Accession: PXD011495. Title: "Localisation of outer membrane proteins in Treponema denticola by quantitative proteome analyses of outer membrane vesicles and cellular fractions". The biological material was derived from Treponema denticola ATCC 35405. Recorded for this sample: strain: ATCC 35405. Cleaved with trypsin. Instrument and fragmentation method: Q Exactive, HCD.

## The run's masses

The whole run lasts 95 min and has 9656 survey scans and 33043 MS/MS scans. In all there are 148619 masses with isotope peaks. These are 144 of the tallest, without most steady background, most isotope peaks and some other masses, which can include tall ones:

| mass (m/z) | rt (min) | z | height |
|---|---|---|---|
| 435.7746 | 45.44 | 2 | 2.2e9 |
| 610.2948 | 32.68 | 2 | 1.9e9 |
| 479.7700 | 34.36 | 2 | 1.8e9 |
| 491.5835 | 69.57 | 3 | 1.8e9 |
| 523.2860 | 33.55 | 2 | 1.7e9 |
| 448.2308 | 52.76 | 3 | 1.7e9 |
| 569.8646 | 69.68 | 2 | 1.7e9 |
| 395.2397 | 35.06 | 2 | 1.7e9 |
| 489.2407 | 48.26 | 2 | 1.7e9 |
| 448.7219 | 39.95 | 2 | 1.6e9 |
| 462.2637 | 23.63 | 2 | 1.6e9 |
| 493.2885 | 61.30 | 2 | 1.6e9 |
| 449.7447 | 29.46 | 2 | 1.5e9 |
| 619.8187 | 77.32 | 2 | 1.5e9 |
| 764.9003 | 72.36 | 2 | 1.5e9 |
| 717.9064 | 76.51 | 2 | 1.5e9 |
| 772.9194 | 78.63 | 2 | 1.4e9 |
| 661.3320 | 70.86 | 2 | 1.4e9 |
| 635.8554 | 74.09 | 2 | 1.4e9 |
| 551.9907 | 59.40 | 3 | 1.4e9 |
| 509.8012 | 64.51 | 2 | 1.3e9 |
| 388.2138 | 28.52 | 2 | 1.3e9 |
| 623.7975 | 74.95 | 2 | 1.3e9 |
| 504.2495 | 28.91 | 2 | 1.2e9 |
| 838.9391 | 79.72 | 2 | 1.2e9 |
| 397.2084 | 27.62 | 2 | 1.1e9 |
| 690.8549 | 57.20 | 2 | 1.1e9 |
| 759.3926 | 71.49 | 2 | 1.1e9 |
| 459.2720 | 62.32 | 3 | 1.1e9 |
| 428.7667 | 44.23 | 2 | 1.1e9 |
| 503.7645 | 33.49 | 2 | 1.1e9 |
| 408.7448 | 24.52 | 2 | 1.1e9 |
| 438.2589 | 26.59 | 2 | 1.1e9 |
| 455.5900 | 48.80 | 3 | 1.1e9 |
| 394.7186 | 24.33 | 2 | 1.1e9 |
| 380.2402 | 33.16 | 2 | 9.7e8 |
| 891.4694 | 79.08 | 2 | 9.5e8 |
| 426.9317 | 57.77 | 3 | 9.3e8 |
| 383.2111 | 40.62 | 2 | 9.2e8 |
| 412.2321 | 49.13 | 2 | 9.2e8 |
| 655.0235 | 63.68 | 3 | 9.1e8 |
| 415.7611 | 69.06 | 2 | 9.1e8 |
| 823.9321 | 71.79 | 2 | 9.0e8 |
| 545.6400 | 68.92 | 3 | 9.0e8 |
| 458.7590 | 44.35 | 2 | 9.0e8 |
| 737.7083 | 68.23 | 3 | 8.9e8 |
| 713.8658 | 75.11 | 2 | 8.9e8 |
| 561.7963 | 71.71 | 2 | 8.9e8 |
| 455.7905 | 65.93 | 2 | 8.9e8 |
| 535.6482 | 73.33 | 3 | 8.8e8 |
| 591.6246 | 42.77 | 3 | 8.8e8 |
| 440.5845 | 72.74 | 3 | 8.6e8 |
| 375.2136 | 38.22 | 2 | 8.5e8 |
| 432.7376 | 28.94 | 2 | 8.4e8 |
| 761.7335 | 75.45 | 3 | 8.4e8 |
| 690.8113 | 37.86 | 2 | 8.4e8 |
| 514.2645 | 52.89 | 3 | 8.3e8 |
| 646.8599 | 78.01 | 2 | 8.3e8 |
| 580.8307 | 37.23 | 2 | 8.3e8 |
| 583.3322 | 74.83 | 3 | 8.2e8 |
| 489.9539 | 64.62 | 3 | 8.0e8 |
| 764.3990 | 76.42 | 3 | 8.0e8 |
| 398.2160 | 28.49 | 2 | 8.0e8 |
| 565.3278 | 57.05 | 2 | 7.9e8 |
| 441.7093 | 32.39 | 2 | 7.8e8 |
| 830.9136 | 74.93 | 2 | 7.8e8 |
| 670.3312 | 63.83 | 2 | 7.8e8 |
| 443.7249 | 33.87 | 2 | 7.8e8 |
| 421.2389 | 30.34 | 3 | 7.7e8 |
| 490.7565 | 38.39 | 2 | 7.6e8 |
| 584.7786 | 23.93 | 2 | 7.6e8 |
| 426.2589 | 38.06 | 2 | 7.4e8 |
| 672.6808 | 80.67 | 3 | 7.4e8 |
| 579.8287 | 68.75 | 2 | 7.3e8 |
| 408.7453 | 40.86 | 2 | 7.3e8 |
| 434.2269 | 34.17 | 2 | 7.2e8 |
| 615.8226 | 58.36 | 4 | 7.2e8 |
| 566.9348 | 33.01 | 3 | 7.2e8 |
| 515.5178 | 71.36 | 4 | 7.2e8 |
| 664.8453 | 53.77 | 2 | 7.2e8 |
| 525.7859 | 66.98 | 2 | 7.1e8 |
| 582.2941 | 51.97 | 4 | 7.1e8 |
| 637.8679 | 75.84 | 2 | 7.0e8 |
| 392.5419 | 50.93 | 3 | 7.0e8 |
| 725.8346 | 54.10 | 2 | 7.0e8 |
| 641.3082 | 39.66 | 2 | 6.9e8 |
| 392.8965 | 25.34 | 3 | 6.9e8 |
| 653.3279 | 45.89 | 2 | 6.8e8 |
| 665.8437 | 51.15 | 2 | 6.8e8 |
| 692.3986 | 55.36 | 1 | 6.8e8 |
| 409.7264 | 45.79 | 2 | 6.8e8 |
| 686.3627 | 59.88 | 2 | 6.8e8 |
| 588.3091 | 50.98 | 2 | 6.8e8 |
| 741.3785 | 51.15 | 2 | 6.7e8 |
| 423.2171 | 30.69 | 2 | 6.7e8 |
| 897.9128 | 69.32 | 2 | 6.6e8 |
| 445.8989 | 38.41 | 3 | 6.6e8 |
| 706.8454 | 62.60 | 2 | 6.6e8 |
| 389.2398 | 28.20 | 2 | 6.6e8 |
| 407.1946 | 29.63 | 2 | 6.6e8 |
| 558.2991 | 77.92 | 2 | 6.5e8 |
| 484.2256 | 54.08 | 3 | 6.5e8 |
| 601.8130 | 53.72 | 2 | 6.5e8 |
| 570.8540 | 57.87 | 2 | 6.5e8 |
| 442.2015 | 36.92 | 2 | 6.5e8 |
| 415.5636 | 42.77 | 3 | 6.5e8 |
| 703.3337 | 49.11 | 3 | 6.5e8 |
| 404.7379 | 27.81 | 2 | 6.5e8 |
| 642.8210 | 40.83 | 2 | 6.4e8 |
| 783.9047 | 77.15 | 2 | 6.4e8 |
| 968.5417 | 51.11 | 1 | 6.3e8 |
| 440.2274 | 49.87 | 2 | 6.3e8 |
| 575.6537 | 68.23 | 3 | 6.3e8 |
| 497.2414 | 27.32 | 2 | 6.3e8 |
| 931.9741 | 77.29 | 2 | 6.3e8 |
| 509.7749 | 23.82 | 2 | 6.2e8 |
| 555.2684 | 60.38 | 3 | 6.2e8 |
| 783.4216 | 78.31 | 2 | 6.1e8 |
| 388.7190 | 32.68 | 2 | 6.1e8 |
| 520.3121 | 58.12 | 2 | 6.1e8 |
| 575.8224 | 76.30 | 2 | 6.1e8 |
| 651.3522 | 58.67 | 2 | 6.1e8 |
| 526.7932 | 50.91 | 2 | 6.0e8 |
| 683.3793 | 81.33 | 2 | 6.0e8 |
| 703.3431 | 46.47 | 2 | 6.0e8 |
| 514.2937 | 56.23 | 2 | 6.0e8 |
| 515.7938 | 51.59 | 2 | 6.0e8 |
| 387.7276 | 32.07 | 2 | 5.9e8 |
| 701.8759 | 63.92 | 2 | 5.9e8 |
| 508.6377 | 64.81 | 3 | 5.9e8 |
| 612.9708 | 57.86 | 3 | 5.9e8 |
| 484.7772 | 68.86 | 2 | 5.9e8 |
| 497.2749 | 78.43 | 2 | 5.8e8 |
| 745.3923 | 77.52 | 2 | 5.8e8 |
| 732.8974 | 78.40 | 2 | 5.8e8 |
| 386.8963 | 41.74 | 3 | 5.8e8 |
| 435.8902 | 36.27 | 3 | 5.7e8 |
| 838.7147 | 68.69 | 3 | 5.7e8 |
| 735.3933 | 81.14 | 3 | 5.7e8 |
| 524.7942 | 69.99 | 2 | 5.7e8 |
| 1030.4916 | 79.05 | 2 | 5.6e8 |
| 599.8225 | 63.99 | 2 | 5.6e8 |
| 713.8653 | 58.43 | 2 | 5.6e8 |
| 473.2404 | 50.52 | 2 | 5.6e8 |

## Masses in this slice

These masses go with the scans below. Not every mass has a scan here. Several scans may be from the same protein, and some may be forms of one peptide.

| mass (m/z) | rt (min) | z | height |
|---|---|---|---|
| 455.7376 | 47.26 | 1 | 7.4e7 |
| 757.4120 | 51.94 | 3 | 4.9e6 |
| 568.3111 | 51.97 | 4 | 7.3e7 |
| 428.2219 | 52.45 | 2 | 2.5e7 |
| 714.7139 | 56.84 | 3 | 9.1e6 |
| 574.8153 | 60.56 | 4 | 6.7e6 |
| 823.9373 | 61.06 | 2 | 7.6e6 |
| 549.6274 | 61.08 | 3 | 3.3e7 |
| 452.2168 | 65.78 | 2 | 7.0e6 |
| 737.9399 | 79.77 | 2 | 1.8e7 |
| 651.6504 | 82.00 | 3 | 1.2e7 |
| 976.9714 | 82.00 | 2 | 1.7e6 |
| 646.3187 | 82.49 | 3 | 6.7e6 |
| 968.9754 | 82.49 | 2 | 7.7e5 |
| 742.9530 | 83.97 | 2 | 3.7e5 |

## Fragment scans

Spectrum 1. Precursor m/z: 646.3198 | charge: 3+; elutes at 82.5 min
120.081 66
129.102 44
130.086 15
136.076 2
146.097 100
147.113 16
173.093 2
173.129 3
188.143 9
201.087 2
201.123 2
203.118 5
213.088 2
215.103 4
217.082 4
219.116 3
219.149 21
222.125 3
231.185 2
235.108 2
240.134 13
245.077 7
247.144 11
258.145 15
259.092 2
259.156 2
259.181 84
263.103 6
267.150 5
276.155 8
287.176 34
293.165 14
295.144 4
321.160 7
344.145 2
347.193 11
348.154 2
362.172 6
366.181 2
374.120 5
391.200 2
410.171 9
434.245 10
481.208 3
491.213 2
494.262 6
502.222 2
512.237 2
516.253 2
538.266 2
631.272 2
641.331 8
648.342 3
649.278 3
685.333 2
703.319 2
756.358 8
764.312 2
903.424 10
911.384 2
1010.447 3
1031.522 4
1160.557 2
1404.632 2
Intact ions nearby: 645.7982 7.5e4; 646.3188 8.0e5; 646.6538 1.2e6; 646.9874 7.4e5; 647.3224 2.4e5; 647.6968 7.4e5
Candidate: [+26.0157]-LFFVDEEKFDFFAEK (confidence 90%)
From: Long-chain-fatty-acid--CoA ligase, putative (TDE_0942, Q73P57)
Assignments:
120.081 66 immonium F
129.102 44 y1-H2O
130.086 15 y1-NH3
136.076 2 none
146.097 100 none
147.113 16 y1
173.093 2 internal AE-CO
173.129 3 none
188.143 9 none
201.087 2 internal AE
201.123 2 none
203.118 5 none
213.088 2 none
215.103 4 internal VD
217.082 4 internal DE-CO
219.116 3 none
219.149 21 internal FV-CO
222.125 3 none
231.185 2 none
235.108 2 internal FD-CO
240.134 13 none
245.077 7 internal DE
247.144 11 internal FV
258.145 15 y2-H2O
259.092 2 internal EE
259.156 2 none
259.181 84 a2
263.103 6 internal FD
267.150 5 internal FF-CO
276.155 8 y2
287.176 34 b2
293.165 14 none
295.144 4 internal FF
321.160 7 none
344.145 2 internal VDE
347.193 11 y3
348.154 2 internal FAE
362.172 6 internal FVD
366.181 2 internal FFA
374.120 5 internal DEE
391.200 2 internal KFD
410.171 9 internal FDF
434.245 10 b3
481.208 3 internal DFFA
491.213 2 internal FVDE
494.262 6 y4
502.222 2 none
512.237 2 none
516.253 2 none
538.266 2 internal KFDF
631.272 2 none
641.331 8 y5
648.342 3 b5
649.278 3 none
685.333 2 none
703.319 2 none
756.358 8 y6
764.312 2 none
903.424 10 y7
911.384 2 none
1010.447 3 none
1031.522 4 y8
1160.557 2 y9
1404.632 2 y11

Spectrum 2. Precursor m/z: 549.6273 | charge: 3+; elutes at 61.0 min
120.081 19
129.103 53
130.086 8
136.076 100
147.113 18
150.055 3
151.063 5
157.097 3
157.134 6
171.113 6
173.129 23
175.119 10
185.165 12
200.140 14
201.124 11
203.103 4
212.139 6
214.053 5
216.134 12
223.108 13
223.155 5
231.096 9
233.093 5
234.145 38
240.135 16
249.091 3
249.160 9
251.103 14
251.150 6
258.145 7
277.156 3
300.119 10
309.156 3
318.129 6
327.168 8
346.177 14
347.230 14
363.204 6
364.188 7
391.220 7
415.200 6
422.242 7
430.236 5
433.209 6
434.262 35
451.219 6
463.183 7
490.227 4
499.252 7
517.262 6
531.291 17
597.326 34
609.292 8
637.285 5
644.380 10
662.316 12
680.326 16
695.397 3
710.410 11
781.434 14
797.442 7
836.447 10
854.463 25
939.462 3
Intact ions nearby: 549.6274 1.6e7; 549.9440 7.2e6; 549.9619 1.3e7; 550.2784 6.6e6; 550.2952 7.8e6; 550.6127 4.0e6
Candidate: AKTESYIGSLYSLSK (confidence 99%)
From: Long-chain-fatty-acid--CoA ligase, putative (TDE_0942, Q73P57)
Assignments:
120.081 19 none
129.103 53 y1-H2O
130.086 8 y1-NH3
136.076 100 immonium Y
147.113 18 y1
150.055 3 none
151.063 5 none
157.097 3 none
157.134 6 none
171.113 6 internal IG
173.129 23 internal SL-CO
175.119 10 none
185.165 12 none
200.140 14 b2
201.124 11 internal SL
203.103 4 internal TE-CO
212.139 6 none
214.053 5 none
216.134 12 y2-H2O
223.108 13 internal SY-CO
223.155 5 none
231.096 9 internal TE
233.093 5 internal SY-H2O
234.145 38 y2
240.135 16 internal IGS-H2O
249.091 3 none
249.160 9 internal YI-CO
251.103 14 internal SY
251.150 6 none
258.145 7 internal IGS
277.156 3 internal YI
300.119 10 internal TES-H2O
309.156 3 none
318.129 6 internal TES
327.168 8 none
346.177 14 internal SYI-H2O
347.230 14 y3
363.204 6 none
364.188 7 internal SYI
391.220 7 none
415.200 6 none
422.242 7 none
430.236 5 none
433.209 6 none
434.262 35 y4
451.219 6 internal SLYS
463.183 7 none
490.227 4 none
499.252 7 b5-H2O
517.262 6 b5
531.291 17 none
597.326 34 y5
609.292 8 none
637.285 5 none
644.380 10 none
662.316 12 b6-H2O
680.326 16 b6
695.397 3 none
710.410 11 y6
781.434 14 none
797.442 7 y7
836.447 10 y8-H2O
854.463 25 y8
939.462 3 none

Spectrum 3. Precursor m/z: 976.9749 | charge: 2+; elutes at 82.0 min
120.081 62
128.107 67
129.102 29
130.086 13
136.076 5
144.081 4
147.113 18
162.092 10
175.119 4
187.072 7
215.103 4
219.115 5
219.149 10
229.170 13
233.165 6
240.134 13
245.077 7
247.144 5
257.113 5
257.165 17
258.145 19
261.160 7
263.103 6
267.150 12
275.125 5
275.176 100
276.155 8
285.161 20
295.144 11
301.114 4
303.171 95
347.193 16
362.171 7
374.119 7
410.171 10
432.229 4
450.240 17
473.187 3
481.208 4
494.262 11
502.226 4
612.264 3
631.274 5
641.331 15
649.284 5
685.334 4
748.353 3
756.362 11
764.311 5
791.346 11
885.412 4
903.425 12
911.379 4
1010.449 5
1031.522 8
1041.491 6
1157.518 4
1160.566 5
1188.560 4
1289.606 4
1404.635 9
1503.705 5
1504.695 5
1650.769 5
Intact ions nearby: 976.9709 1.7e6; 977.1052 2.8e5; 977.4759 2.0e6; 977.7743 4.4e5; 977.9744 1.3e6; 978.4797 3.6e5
Against scan 1, this peptide measures about 16.00 Da heavier. The peaks in common include scan 1's y3, y4, y5, y6, y7, y8, y9 and y11. Moved by the same mass: scan 1's b2 to 303.171, b3 to 450.240.
Candidate: [+42.0106]-LFFVDEEKFDFFAEK (confidence 85%)
From: Long-chain-fatty-acid--CoA ligase, putative (TDE_0942, Q73P57)
Assignments:
120.081 62 immonium F
128.107 67 a1
129.102 29 y1-H2O
130.086 13 y1-NH3
136.076 5 none
144.081 4 none
147.113 18 y1
162.092 10 none
175.119 4 none
187.072 7 none
215.103 4 internal VD
219.115 5 internal FA
219.149 10 internal FV-CO
229.170 13 none
233.165 6 none
240.134 13 none
245.077 7 internal DE
247.144 5 internal FV
257.113 5 none
257.165 17 none
258.145 19 y2-H2O
261.160 7 none
263.103 6 internal FD
267.150 12 internal FF-CO
275.125 5 none
275.176 100 a2
276.155 8 y2
285.161 20 b2-H2O
295.144 11 internal FF
301.114 4 none
303.171 95 b2
347.193 16 y3
362.171 7 internal FVD
374.119 7 internal DEE
410.171 10 internal FDF
432.229 4 b3-H2O
450.240 17 b3
473.187 3 internal VDEE
481.208 4 internal DFFA
494.262 11 y4
502.226 4 none
612.264 3 none
631.274 5 none
641.331 15 y5
649.284 5 none
685.334 4 none
748.353 3 none
756.362 11 y6
764.311 5 none
791.346 11 none
885.412 4 y7-H2O
903.425 12 y7
911.379 4 none
1010.449 5 none
1031.522 8 y8
1041.491 6 none
1157.518 4 none
1160.566 5 y9
1188.560 4 none
1289.606 4 y10
1404.635 9 y11
1503.705 5 y12
1504.695 5 none
1650.769 5 y13

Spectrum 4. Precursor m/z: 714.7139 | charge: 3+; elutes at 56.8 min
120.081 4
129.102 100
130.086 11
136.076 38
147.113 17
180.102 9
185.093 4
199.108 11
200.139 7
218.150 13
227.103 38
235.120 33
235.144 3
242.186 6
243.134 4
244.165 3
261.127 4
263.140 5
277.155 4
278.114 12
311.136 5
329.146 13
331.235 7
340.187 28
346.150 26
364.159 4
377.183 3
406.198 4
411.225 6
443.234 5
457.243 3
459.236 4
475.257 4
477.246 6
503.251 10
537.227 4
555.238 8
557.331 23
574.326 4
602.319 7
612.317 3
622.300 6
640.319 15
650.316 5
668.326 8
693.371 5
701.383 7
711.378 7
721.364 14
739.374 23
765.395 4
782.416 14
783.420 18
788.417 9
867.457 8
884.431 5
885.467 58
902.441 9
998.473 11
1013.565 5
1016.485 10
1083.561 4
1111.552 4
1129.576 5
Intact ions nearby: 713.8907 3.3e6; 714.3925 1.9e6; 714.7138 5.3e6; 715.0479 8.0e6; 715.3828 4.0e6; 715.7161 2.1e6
Candidate: HPEIYVYNLKPSGSPELAK (confidence 99%)
From: Long-chain-fatty-acid--CoA ligase, putative (TDE_0942, Q73P57)
Assignments:
120.081 4 none
129.102 100 y1-H2O
130.086 11 y1-NH3
136.076 38 immonium Y
147.113 17 y1
180.102 9 none
185.093 4 internal PS
199.108 11 internal PE-CO
200.139 7 y2-H2O
218.150 13 y2
227.103 38 internal PE
235.120 33 b2
235.144 3 internal YV-CO
242.186 6 internal LK
243.134 4 internal EI
244.165 3 none
261.127 4 none
263.140 5 internal YV
277.155 4 internal IY
278.114 12 internal YN
311.136 5 none
329.146 13 internal PSGS
331.235 7 y3
340.187 28 internal PEI
346.150 26 b3-H2O
364.159 4 b3
377.183 3 internal VYN
406.198 4 internal EIY
411.225 6 internal PELA
443.234 5 y9++
457.243 3 none
459.236 4 b4-H2O
475.257 4 none
477.246 6 b4
503.251 10 internal PEIY
537.227 4 none
555.238 8 internal PSGSPE
557.331 23 y5
574.326 4 none
602.319 7 internal PEIYV
612.317 3 none
622.300 6 b5-H2O
640.319 15 none
650.316 5 none
668.326 8 none
693.371 5 y13-H2O++
701.383 7 y7
711.378 7 none
721.364 14 none
739.374 23 b6
765.395 4 none
782.416 14 none
783.420 18 none
788.417 9 y8
867.457 8 y9-H2O
884.431 5 b7-H2O
885.467 58 y9
902.441 9 b7
998.473 11 b8-H2O
1013.565 5 y10
1016.485 10 b8
1083.561 4 none
1111.552 4 b9-H2O
1129.576 5 b9

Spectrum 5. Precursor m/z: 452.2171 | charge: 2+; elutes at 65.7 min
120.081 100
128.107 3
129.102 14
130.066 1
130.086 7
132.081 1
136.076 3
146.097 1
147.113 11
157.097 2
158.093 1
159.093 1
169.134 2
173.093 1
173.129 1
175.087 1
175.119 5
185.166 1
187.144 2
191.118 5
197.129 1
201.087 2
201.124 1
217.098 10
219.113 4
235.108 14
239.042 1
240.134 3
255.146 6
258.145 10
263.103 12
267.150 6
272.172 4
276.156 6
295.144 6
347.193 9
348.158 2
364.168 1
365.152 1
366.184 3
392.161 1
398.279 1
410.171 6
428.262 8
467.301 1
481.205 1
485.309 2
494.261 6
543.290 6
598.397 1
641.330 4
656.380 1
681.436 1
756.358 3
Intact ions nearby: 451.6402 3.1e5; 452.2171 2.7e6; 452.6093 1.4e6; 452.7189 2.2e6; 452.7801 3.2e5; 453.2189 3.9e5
Compared with scan 1, the neutral mass is about 1033.52 Da lighter. The peaks in common include scan 1's y1, y2, y3, y4, y5 and y6.
Candidate: FDFFAEK (confidence 99%)
From: Long-chain-fatty-acid--CoA ligase, putative (TDE_0942, Q73P57)
Assignments:
120.081 100 immonium F
128.107 3 none
129.102 14 y1-H2O
130.066 1 none
130.086 7 y1-NH3
132.081 1 none
136.076 3 none
146.097 1 none
147.113 11 y1
157.097 2 none
158.093 1 none
159.093 1 none
169.134 2 none
173.093 1 internal AE-CO
173.129 1 none
175.087 1 none
175.119 5 none
185.166 1 none
187.144 2 none
191.118 5 internal FA-CO
197.129 1 none
201.087 2 internal AE
201.124 1 none
217.098 10 none
219.113 4 internal FA
235.108 14 a2
239.042 1 none
240.134 3 none
255.146 6 none
258.145 10 y2-H2O
263.103 12 b2
267.150 6 internal FF-CO
272.172 4 none
276.156 6 y2
295.144 6 internal FF
347.193 9 y3
348.158 2 internal FAE
364.168 1 none
365.152 1 none
366.184 3 internal FFA
392.161 1 b3-H2O
398.279 1 none
410.171 6 b3
428.262 8 none
467.301 1 none
481.205 1 none
485.309 2 none
494.261 6 y4
543.290 6 none
598.397 1 none
641.330 4 y5
656.380 1 none
681.436 1 none
756.358 3 y6

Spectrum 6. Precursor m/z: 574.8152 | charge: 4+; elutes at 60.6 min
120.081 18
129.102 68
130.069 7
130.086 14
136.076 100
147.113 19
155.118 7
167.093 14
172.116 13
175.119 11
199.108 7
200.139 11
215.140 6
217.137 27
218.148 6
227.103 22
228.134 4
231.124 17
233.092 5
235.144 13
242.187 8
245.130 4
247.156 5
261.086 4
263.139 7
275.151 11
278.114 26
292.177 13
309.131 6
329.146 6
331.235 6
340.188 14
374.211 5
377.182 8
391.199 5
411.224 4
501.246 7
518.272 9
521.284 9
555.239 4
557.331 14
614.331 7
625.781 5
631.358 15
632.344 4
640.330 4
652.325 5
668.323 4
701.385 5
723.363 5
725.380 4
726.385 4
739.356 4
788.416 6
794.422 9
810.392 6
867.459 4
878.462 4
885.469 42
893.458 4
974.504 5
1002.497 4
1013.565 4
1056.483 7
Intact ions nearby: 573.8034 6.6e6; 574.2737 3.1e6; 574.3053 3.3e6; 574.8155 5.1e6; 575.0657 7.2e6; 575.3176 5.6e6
Against scan 4, the neutral mass is about 154.11 Da heavier. Shared peaks include scan 4's y1, y2, y3, y5, y7, y8, y9 and y10. Shifted by that mass: scan 4's b3 to 518.272 (b4 here), b4 to 631.358 (b5 here).
Candidate: [+26.0157]-KHPEIYVYNLKPSGSPELAK (confidence 80%)
From: Long-chain-fatty-acid--CoA ligase, putative (TDE_0942, Q73P57), if the peptide is right
Assignments:
120.081 18 none
129.102 68 y1-H2O
130.069 7 none
130.086 14 y1-NH3
136.076 100 immonium Y
147.113 19 y1
155.118 7 b1
167.093 14 none
172.116 13 none
175.119 11 none
199.108 7 internal PE-CO
200.139 11 y2-H2O
215.140 6 none
217.137 27 none
218.148 6 y2
227.103 22 internal PE
228.134 4 internal NL
231.124 17 none
233.092 5 none
235.144 13 internal YV-CO
242.187 8 internal LK
245.130 4 none
247.156 5 none
261.086 4 none
263.139 7 internal YV
275.151 11 b2-NH3
278.114 26 internal YN
292.177 13 b2
309.131 6 none
329.146 6 internal PSGS
331.235 6 y3
340.188 14 internal PEI
374.211 5 none
377.182 8 internal VYN
391.199 5 internal YNL
411.224 4 internal PELA
501.246 7 b4-NH3
518.272 9 b4
521.284 9 none
555.239 4 internal PSGSPE
557.331 14 y5
614.331 7 b5-NH3
625.781 5 none
631.358 15 b5
632.344 4 none
640.330 4 none
652.325 5 none
668.323 4 none
701.385 5 y7
723.363 5 none
725.380 4 none
726.385 4 none
739.356 4 none
788.416 6 y8
794.422 9 b6
810.392 6 none
867.459 4 y9-H2O
878.462 4 none
885.469 42 y9
893.458 4 none
974.504 5 b17-H2O++
1002.497 4 none
1013.565 4 y10
1056.483 7 none

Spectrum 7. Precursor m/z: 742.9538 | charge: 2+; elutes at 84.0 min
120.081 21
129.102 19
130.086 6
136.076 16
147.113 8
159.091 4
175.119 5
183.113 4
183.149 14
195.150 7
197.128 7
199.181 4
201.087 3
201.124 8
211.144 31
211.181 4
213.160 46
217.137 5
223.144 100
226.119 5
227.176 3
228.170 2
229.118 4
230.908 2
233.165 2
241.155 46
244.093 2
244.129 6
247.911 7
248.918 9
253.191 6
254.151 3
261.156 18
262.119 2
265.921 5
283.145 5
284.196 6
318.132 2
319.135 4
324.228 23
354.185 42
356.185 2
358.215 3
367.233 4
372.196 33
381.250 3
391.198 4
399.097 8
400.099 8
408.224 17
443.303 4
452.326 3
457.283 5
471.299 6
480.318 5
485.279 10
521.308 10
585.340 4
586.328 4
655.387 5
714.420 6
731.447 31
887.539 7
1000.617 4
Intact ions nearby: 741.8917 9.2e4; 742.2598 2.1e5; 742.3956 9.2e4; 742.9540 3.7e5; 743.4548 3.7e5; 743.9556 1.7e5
Candidate: [+26.0157]-ITMLLGVPLLFNK (confidence 90%)
From: Long-chain-fatty-acid--CoA ligase, putative (TDE_0942, Q73P57)
Assignments:
120.081 21 immonium F
129.102 19 y1-H2O
130.086 6 y1-NH3
136.076 16 none
147.113 8 y1
159.091 4 none
175.119 5 none
183.113 4 none
183.149 14 internal PL-CO
195.150 7 none
197.128 7 internal VP
199.181 4 internal LL-CO
201.087 3 none
201.124 8 none
211.144 31 internal PL
211.181 4 none
213.160 46 a2
217.137 5 none
223.144 100 b2-H2O
226.119 5 none
227.176 3 internal LL
228.170 2 none
229.118 4 none
230.908 2 none
233.165 2 none
241.155 46 b2
244.093 2 none
244.129 6 y2-NH3
247.911 7 none
248.918 9 none
253.191 6 none
254.151 3 internal GVP
261.156 18 y2
262.119 2 internal FN
265.921 5 none
283.145 5 none
284.196 6 internal LLG
318.132 2 none
319.135 4 none
324.228 23 internal PLL
354.185 42 b3-H2O
356.185 2 none
358.215 3 internal MLL
367.233 4 internal LGVP
372.196 33 b3
381.250 3 none
391.198 4 y3-NH3
399.097 8 none
400.099 8 none
408.224 17 y3
443.303 4 none
452.326 3 none
457.283 5 a4
471.299 6 internal PLLF
480.318 5 none
485.279 10 b4
521.308 10 y4
585.340 4 internal PLLFN
586.328 4 none
655.387 5 b6
714.420 6 y6-NH3
731.447 31 y6
887.539 7 y8
1000.617 4 y9

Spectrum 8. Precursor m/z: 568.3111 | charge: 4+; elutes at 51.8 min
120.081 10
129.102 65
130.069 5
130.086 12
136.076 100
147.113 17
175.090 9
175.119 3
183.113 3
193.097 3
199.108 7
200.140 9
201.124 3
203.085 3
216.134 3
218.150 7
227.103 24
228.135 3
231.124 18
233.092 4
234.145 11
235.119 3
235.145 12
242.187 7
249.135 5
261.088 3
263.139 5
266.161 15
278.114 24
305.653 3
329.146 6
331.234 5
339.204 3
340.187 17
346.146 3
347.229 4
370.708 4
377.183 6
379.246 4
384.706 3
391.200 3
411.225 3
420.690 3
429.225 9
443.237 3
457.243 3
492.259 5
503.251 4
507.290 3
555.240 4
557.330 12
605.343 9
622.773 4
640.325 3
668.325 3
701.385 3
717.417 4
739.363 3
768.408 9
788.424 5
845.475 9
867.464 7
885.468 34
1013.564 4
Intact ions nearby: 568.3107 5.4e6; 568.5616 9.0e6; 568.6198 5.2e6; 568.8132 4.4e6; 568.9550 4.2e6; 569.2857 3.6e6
Relative to scan 4, this peptide measures about 128.10 Da heavier. The peaks in common include scan 4's y2, y3, y5, y7, y8, y9, y9++ and y10. Shifted by that mass: scan 4's b3 to 492.259 (b4 here), b4 to 605.343 (b5 here), b6 to 867.464 (b7 here).
Candidate: KHPEIYVYNLKPSGSPELAK (confidence 99%)
From: Long-chain-fatty-acid--CoA ligase, putative (TDE_0942, Q73P57)
Assignments:
120.081 10 none
129.102 65 y1-H2O
130.069 5 none
130.086 12 y1-NH3
136.076 100 immonium Y
147.113 17 y1
175.090 9 none
175.119 3 none
183.113 3 none
193.097 3 none
199.108 7 internal PE-CO
200.140 9 y2-H2O
201.124 3 y2-NH3
203.085 3 none
216.134 3 none
218.150 7 y2
227.103 24 internal PE
228.135 3 internal NL
231.124 18 none
233.092 4 none
234.145 11 none
235.119 3 internal HP
235.145 12 internal YV-CO
242.187 7 internal LK
249.135 5 b2-NH3
261.088 3 none
263.139 5 internal YV
266.161 15 b2
278.114 24 internal YN
305.653 3 none
329.146 6 internal PSGS
331.234 5 y3
339.204 3 none
340.187 17 internal PEI
346.146 3 none
347.229 4 none
370.708 4 none
377.183 6 internal VYN
379.246 4 none
384.706 3 b6++
391.200 3 internal YNL
411.225 3 internal PELA
420.690 3 none
429.225 9 none
443.237 3 y9++
457.243 3 none
492.259 5 b4
503.251 4 internal PEIY
507.290 3 y10++
555.240 4 internal PSGSPE
557.330 12 y5
605.343 9 b5
622.773 4 none
640.325 3 none
668.325 3 none
701.385 3 y7
717.417 4 none
739.363 3 none
768.408 9 b6
788.424 5 y8
845.475 9 none
867.464 7 b7
885.468 34 y9
1013.564 4 y10

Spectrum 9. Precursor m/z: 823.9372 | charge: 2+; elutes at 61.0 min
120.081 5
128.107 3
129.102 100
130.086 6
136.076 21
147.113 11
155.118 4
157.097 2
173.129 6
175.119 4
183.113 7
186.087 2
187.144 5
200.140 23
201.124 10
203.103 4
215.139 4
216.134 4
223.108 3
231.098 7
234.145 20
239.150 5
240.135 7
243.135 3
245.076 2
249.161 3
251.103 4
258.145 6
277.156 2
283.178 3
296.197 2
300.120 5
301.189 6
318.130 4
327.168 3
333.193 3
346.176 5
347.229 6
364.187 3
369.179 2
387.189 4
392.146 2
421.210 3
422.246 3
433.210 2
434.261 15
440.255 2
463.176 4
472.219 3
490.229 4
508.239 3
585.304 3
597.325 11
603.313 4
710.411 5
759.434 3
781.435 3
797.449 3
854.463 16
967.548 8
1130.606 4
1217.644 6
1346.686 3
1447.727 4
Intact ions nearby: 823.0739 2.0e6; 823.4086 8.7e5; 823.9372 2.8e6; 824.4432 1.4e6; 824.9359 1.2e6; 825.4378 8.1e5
The same neutral mass as scan 2, at another charge and at about the same time. Shared peaks include that scan's y1, y2, y3, y4, y5, y6, y7 and y8.
Candidate: AKTESYIGSLYSLSK (confidence 99%)
From: Long-chain-fatty-acid--CoA ligase, putative (TDE_0942, Q73P57)
Assignments:
120.081 5 none
128.107 3 none
129.102 100 y1-H2O
130.086 6 y1-NH3
136.076 21 immonium Y
147.113 11 y1
155.118 4 none
157.097 2 none
173.129 6 internal SL-CO
175.119 4 none
183.113 7 b2-NH3
186.087 2 none
187.144 5 none
200.140 23 b2
201.124 10 internal SL
203.103 4 internal TE-CO
215.139 4 none
216.134 4 y2-H2O
223.108 3 internal SY-CO
231.098 7 internal TE
234.145 20 y2
239.150 5 none
240.135 7 internal IGS-H2O
243.135 3 none
245.076 2 none
249.161 3 internal YI-CO
251.103 4 internal SY
258.145 6 internal IGS
277.156 2 internal YI
283.178 3 b3-H2O
296.197 2 none
300.120 5 internal TES-H2O
301.189 6 b3
318.130 4 internal TES
327.168 3 none
333.193 3 none
346.176 5 internal SYI-H2O
347.229 6 y3
364.187 3 internal SYI
369.179 2 none
387.189 4 none
392.146 2 none
421.210 3 internal SYIG
422.246 3 none
433.210 2 none
434.261 15 y4
440.255 2 none
463.176 4 none
472.219 3 none
490.229 4 none
508.239 3 none
585.304 3 none
597.325 11 y5
603.313 4 none
710.411 5 y6
759.434 3 none
781.435 3 none
797.449 3 y7
854.463 16 y8
967.548 8 y9
1130.606 4 y10
1217.644 6 y11
1346.686 3 y12
1447.727 4 y13

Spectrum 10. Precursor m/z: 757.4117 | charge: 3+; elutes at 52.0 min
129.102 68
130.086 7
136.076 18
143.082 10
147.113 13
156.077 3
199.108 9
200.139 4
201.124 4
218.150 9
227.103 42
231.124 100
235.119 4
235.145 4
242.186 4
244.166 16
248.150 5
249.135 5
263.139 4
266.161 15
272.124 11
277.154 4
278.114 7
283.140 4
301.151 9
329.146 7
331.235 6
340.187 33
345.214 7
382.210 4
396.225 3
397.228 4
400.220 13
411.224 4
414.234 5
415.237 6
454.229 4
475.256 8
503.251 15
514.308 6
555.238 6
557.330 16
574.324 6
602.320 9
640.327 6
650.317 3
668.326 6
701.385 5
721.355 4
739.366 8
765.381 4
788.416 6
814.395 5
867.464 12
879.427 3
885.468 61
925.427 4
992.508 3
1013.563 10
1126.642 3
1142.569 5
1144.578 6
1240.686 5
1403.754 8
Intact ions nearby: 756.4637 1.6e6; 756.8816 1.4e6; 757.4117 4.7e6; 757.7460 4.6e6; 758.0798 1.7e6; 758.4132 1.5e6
The same neutral mass as scan 8, at another charge and at about the same time. The peaks in common include that scan's y1, y2, y3, y5, y7, y8, y9 and y10.
Candidate: KHPEIYVYNLKPSGSPELAK (confidence 99%)
From: Long-chain-fatty-acid--CoA ligase, putative (TDE_0942, Q73P57)
Assignments:
129.102 68 y1-H2O
130.086 7 y1-NH3
136.076 18 immonium Y
143.082 10 none
147.113 13 y1
156.077 3 none
199.108 9 none
200.139 4 y2-H2O
201.124 4 y2-NH3
218.150 9 y2
227.103 42 none
231.124 100 none
235.119 4 none
235.145 4 none
242.186 4 none
244.166 16 none
248.150 5 b2-H2O
249.135 5 b2-NH3
263.139 4 none
266.161 15 b2
272.124 11 none
277.154 4 none
278.114 7 none
283.140 4 none
301.151 9 none
329.146 7 internal PSGS
331.235 6 y3
340.187 33 internal PEI
345.214 7 none
382.210 4 none
396.225 3 none
397.228 4 none
400.220 13 none
411.224 4 internal PELA
414.234 5 none
415.237 6 none
454.229 4 none
475.256 8 none
503.251 15 internal PEIY
514.308 6 none
555.238 6 internal PSGSPE
557.330 16 y5
574.324 6 none
602.320 9 internal PEIYV
640.327 6 none
650.317 3 none
668.326 6 none
701.385 5 y7
721.355 4 none
739.366 8 none
765.381 4 internal PEIYVY
788.416 6 y8
814.395 5 none
867.464 12 none
879.427 3 none
885.468 61 y9
925.427 4 none
992.508 3 none
1013.563 10 y10
1126.642 3 y11
1142.569 5 none
1144.578 6 b9
1240.686 5 y12
1403.754 8 y13
Further peaks fit a co-eluting peptide: AAEVTVQSSGTFSTK [z=2] - 143.082 b2 | 272.124 b3 | 640.327 y6 | 814.395 y8 | 1142.569 y11

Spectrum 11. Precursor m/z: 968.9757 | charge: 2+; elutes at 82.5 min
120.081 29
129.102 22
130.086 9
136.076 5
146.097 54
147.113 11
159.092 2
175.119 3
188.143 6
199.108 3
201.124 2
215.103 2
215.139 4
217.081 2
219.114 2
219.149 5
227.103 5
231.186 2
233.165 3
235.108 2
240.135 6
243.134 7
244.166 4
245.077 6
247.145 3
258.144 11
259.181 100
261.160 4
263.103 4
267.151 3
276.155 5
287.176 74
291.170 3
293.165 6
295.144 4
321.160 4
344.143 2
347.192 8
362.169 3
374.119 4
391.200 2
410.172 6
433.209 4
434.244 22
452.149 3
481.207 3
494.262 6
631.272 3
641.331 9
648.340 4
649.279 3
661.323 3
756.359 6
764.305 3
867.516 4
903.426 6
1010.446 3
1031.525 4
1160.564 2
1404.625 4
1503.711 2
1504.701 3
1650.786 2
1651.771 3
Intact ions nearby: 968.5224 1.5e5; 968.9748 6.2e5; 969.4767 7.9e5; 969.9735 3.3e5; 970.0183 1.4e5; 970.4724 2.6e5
Same neutral mass as scan 1, in a different charge state and at about the same time. Recurring here: that scan's y3, y4, y5, y6, y7, y8, y9 and y11.
Candidate: [+26.0157]-LFFVDEEKFDFFAEK (confidence 90%)
From: Long-chain-fatty-acid--CoA ligase, putative (TDE_0942, Q73P57)
Assignments:
120.081 29 immonium F
129.102 22 y1-H2O
130.086 9 y1-NH3
136.076 5 none
146.097 54 none
147.113 11 y1
159.092 2 none
175.119 3 none
188.143 6 none
199.108 3 none
201.124 2 none
215.103 2 internal VD
215.139 4 none
217.081 2 internal DE-CO
219.114 2 internal FA
219.149 5 internal FV-CO
227.103 5 none
231.186 2 none
233.165 3 none
235.108 2 internal FD-CO
240.135 6 none
243.134 7 none
244.166 4 none
245.077 6 internal DE
247.145 3 internal FV
258.144 11 y2-H2O
259.181 100 a2
261.160 4 none
263.103 4 internal FD
267.151 3 internal FF-CO
276.155 5 y2
287.176 74 b2
291.170 3 none
293.165 6 none
295.144 4 internal FF
321.160 4 none
344.143 2 internal VDE
347.192 8 y3
362.169 3 internal FVD
374.119 4 internal DEE
391.200 2 internal KFD
410.172 6 internal FDF
433.209 4 none
434.244 22 b3
452.149 3 none
481.207 3 internal DFFA
494.262 6 y4
631.272 3 none
641.331 9 y5
648.340 4 b5
649.279 3 none
661.323 3 none
756.359 6 y6
764.305 3 none
867.516 4 none
903.426 6 y7
1010.446 3 none
1031.525 4 y8
1160.564 2 y9
1404.625 4 y11
1503.711 2 y12
1504.701 3 none
1650.786 2 none
1651.771 3 none

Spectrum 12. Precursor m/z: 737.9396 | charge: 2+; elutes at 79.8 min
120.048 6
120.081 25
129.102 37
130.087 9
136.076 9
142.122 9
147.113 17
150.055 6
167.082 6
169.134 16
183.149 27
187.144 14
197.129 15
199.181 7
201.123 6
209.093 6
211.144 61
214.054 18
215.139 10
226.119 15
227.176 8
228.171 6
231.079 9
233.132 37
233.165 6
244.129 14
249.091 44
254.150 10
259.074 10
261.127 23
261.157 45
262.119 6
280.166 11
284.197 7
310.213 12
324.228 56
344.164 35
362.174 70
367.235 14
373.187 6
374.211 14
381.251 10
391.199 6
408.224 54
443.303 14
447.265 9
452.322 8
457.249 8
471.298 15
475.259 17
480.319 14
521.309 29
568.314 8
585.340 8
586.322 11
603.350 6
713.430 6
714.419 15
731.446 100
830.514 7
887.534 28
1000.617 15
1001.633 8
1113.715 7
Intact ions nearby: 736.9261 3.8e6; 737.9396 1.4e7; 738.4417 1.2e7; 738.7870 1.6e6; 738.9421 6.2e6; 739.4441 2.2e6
Against scan 7, this peptide measures about 10.03 Da lighter. Shared peaks include scan 7's y1, y2, y3, y4, y6, y8 and y9. Moved by the same mass: scan 7's b3 to 362.174, b4 to 475.259.
Candidate: ITM[+15.9949]LLGVPLLFNK (confidence 99%)
From: Long-chain-fatty-acid--CoA ligase, putative (TDE_0942, Q73P57)
Assignments:
120.048 6 none
120.081 25 immonium F
129.102 37 y1-H2O
130.087 9 y1-NH3
136.076 9 none
142.122 9 none
147.113 17 y1
150.055 6 none
167.082 6 none
169.134 16 none
183.149 27 internal PL-CO
187.144 14 a2
197.129 15 b2-H2O
199.181 7 internal LL-CO
201.123 6 none
209.093 6 none
211.144 61 internal PL
214.054 18 none
215.139 10 b2
226.119 15 none
227.176 8 internal LL
228.171 6 none
231.079 9 internal TM[+15.9949]-H2O
233.132 37 internal M[+15.9949]L-CO
233.165 6 none
244.129 14 y2-NH3
249.091 44 internal TM[+15.9949]
254.150 10 internal GVP
259.074 10 none
261.127 23 internal M[+15.9949]L
261.157 45 y2
262.119 6 internal FN
280.166 11 none
284.197 7 internal LLG
310.213 12 internal VPL
324.228 56 internal PLL
344.164 35 b3-H2O
362.174 70 b3
367.235 14 internal LGVP
373.187 6 none
374.211 14 internal M[+15.9949]LL
381.251 10 none
391.199 6 y3-NH3
408.224 54 y3
443.303 14 none
447.265 9 a4
452.322 8 none
457.249 8 b4-H2O
471.298 15 internal PLLF
475.259 17 b4
480.319 14 none
521.309 29 y4
568.314 8 none
585.340 8 internal PLLFN
586.322 11 none
603.350 6 none
713.430 6 none
714.419 15 y6-NH3
731.446 100 y6
830.514 7 y7
887.534 28 y8
1000.617 15 y9
1001.633 8 none
1113.715 7 none

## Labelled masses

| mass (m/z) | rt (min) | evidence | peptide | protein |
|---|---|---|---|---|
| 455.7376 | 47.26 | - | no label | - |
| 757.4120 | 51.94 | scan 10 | KHPEIYVYNLKPSGSPELAK | Long-chain-fatty-acid--CoA ligase, putative (Q73P57) |
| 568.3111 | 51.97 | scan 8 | KHPEIYVYNLKPSGSPELAK | Long-chain-fatty-acid--CoA ligase, putative (Q73P57) |
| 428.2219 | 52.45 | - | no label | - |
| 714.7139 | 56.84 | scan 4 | HPEIYVYNLKPSGSPELAK | Long-chain-fatty-acid--CoA ligase, putative (Q73P57) |
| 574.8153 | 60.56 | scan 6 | [+26.0157]-KHPEIYVYNLKPSGSPELAK (uncertain) | Long-chain-fatty-acid--CoA ligase, putative (Q73P57), if the peptide is right |
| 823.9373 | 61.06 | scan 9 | AKTESYIGSLYSLSK | Long-chain-fatty-acid--CoA ligase, putative (Q73P57) |
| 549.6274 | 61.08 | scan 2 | AKTESYIGSLYSLSK | Long-chain-fatty-acid--CoA ligase, putative (Q73P57) |
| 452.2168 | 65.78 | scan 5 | FDFFAEK | Long-chain-fatty-acid--CoA ligase, putative (Q73P57) |
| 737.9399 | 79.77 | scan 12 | ITM[+15.9949]LLGVPLLFNK | Long-chain-fatty-acid--CoA ligase, putative (Q73P57) |
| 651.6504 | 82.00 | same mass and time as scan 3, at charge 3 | [+42.0106]-LFFVDEEKFDFFAEK | Long-chain-fatty-acid--CoA ligase, putative (Q73P57) |
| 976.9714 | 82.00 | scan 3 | [+42.0106]-LFFVDEEKFDFFAEK | Long-chain-fatty-acid--CoA ligase, putative (Q73P57) |
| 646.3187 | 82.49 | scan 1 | [+26.0157]-LFFVDEEKFDFFAEK | Long-chain-fatty-acid--CoA ligase, putative (Q73P57) |
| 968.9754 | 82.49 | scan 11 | [+26.0157]-LFFVDEEKFDFFAEK | Long-chain-fatty-acid--CoA ligase, putative (Q73P57) |
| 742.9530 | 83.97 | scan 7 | [+26.0157]-ITMLLGVPLLFNK | Long-chain-fatty-acid--CoA ligase, putative (Q73P57) |

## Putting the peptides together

- Scans 1, 2, 3, 4, 5, 7, 8, 9, 10, 11 and 12: 6 peptides of Long-chain-fatty-acid--CoA ligase, putative (TDE_0942, Q73P57). These scans cover residues 128-177 and 271-283 of its 575 residues. Scan 6 may belong here too.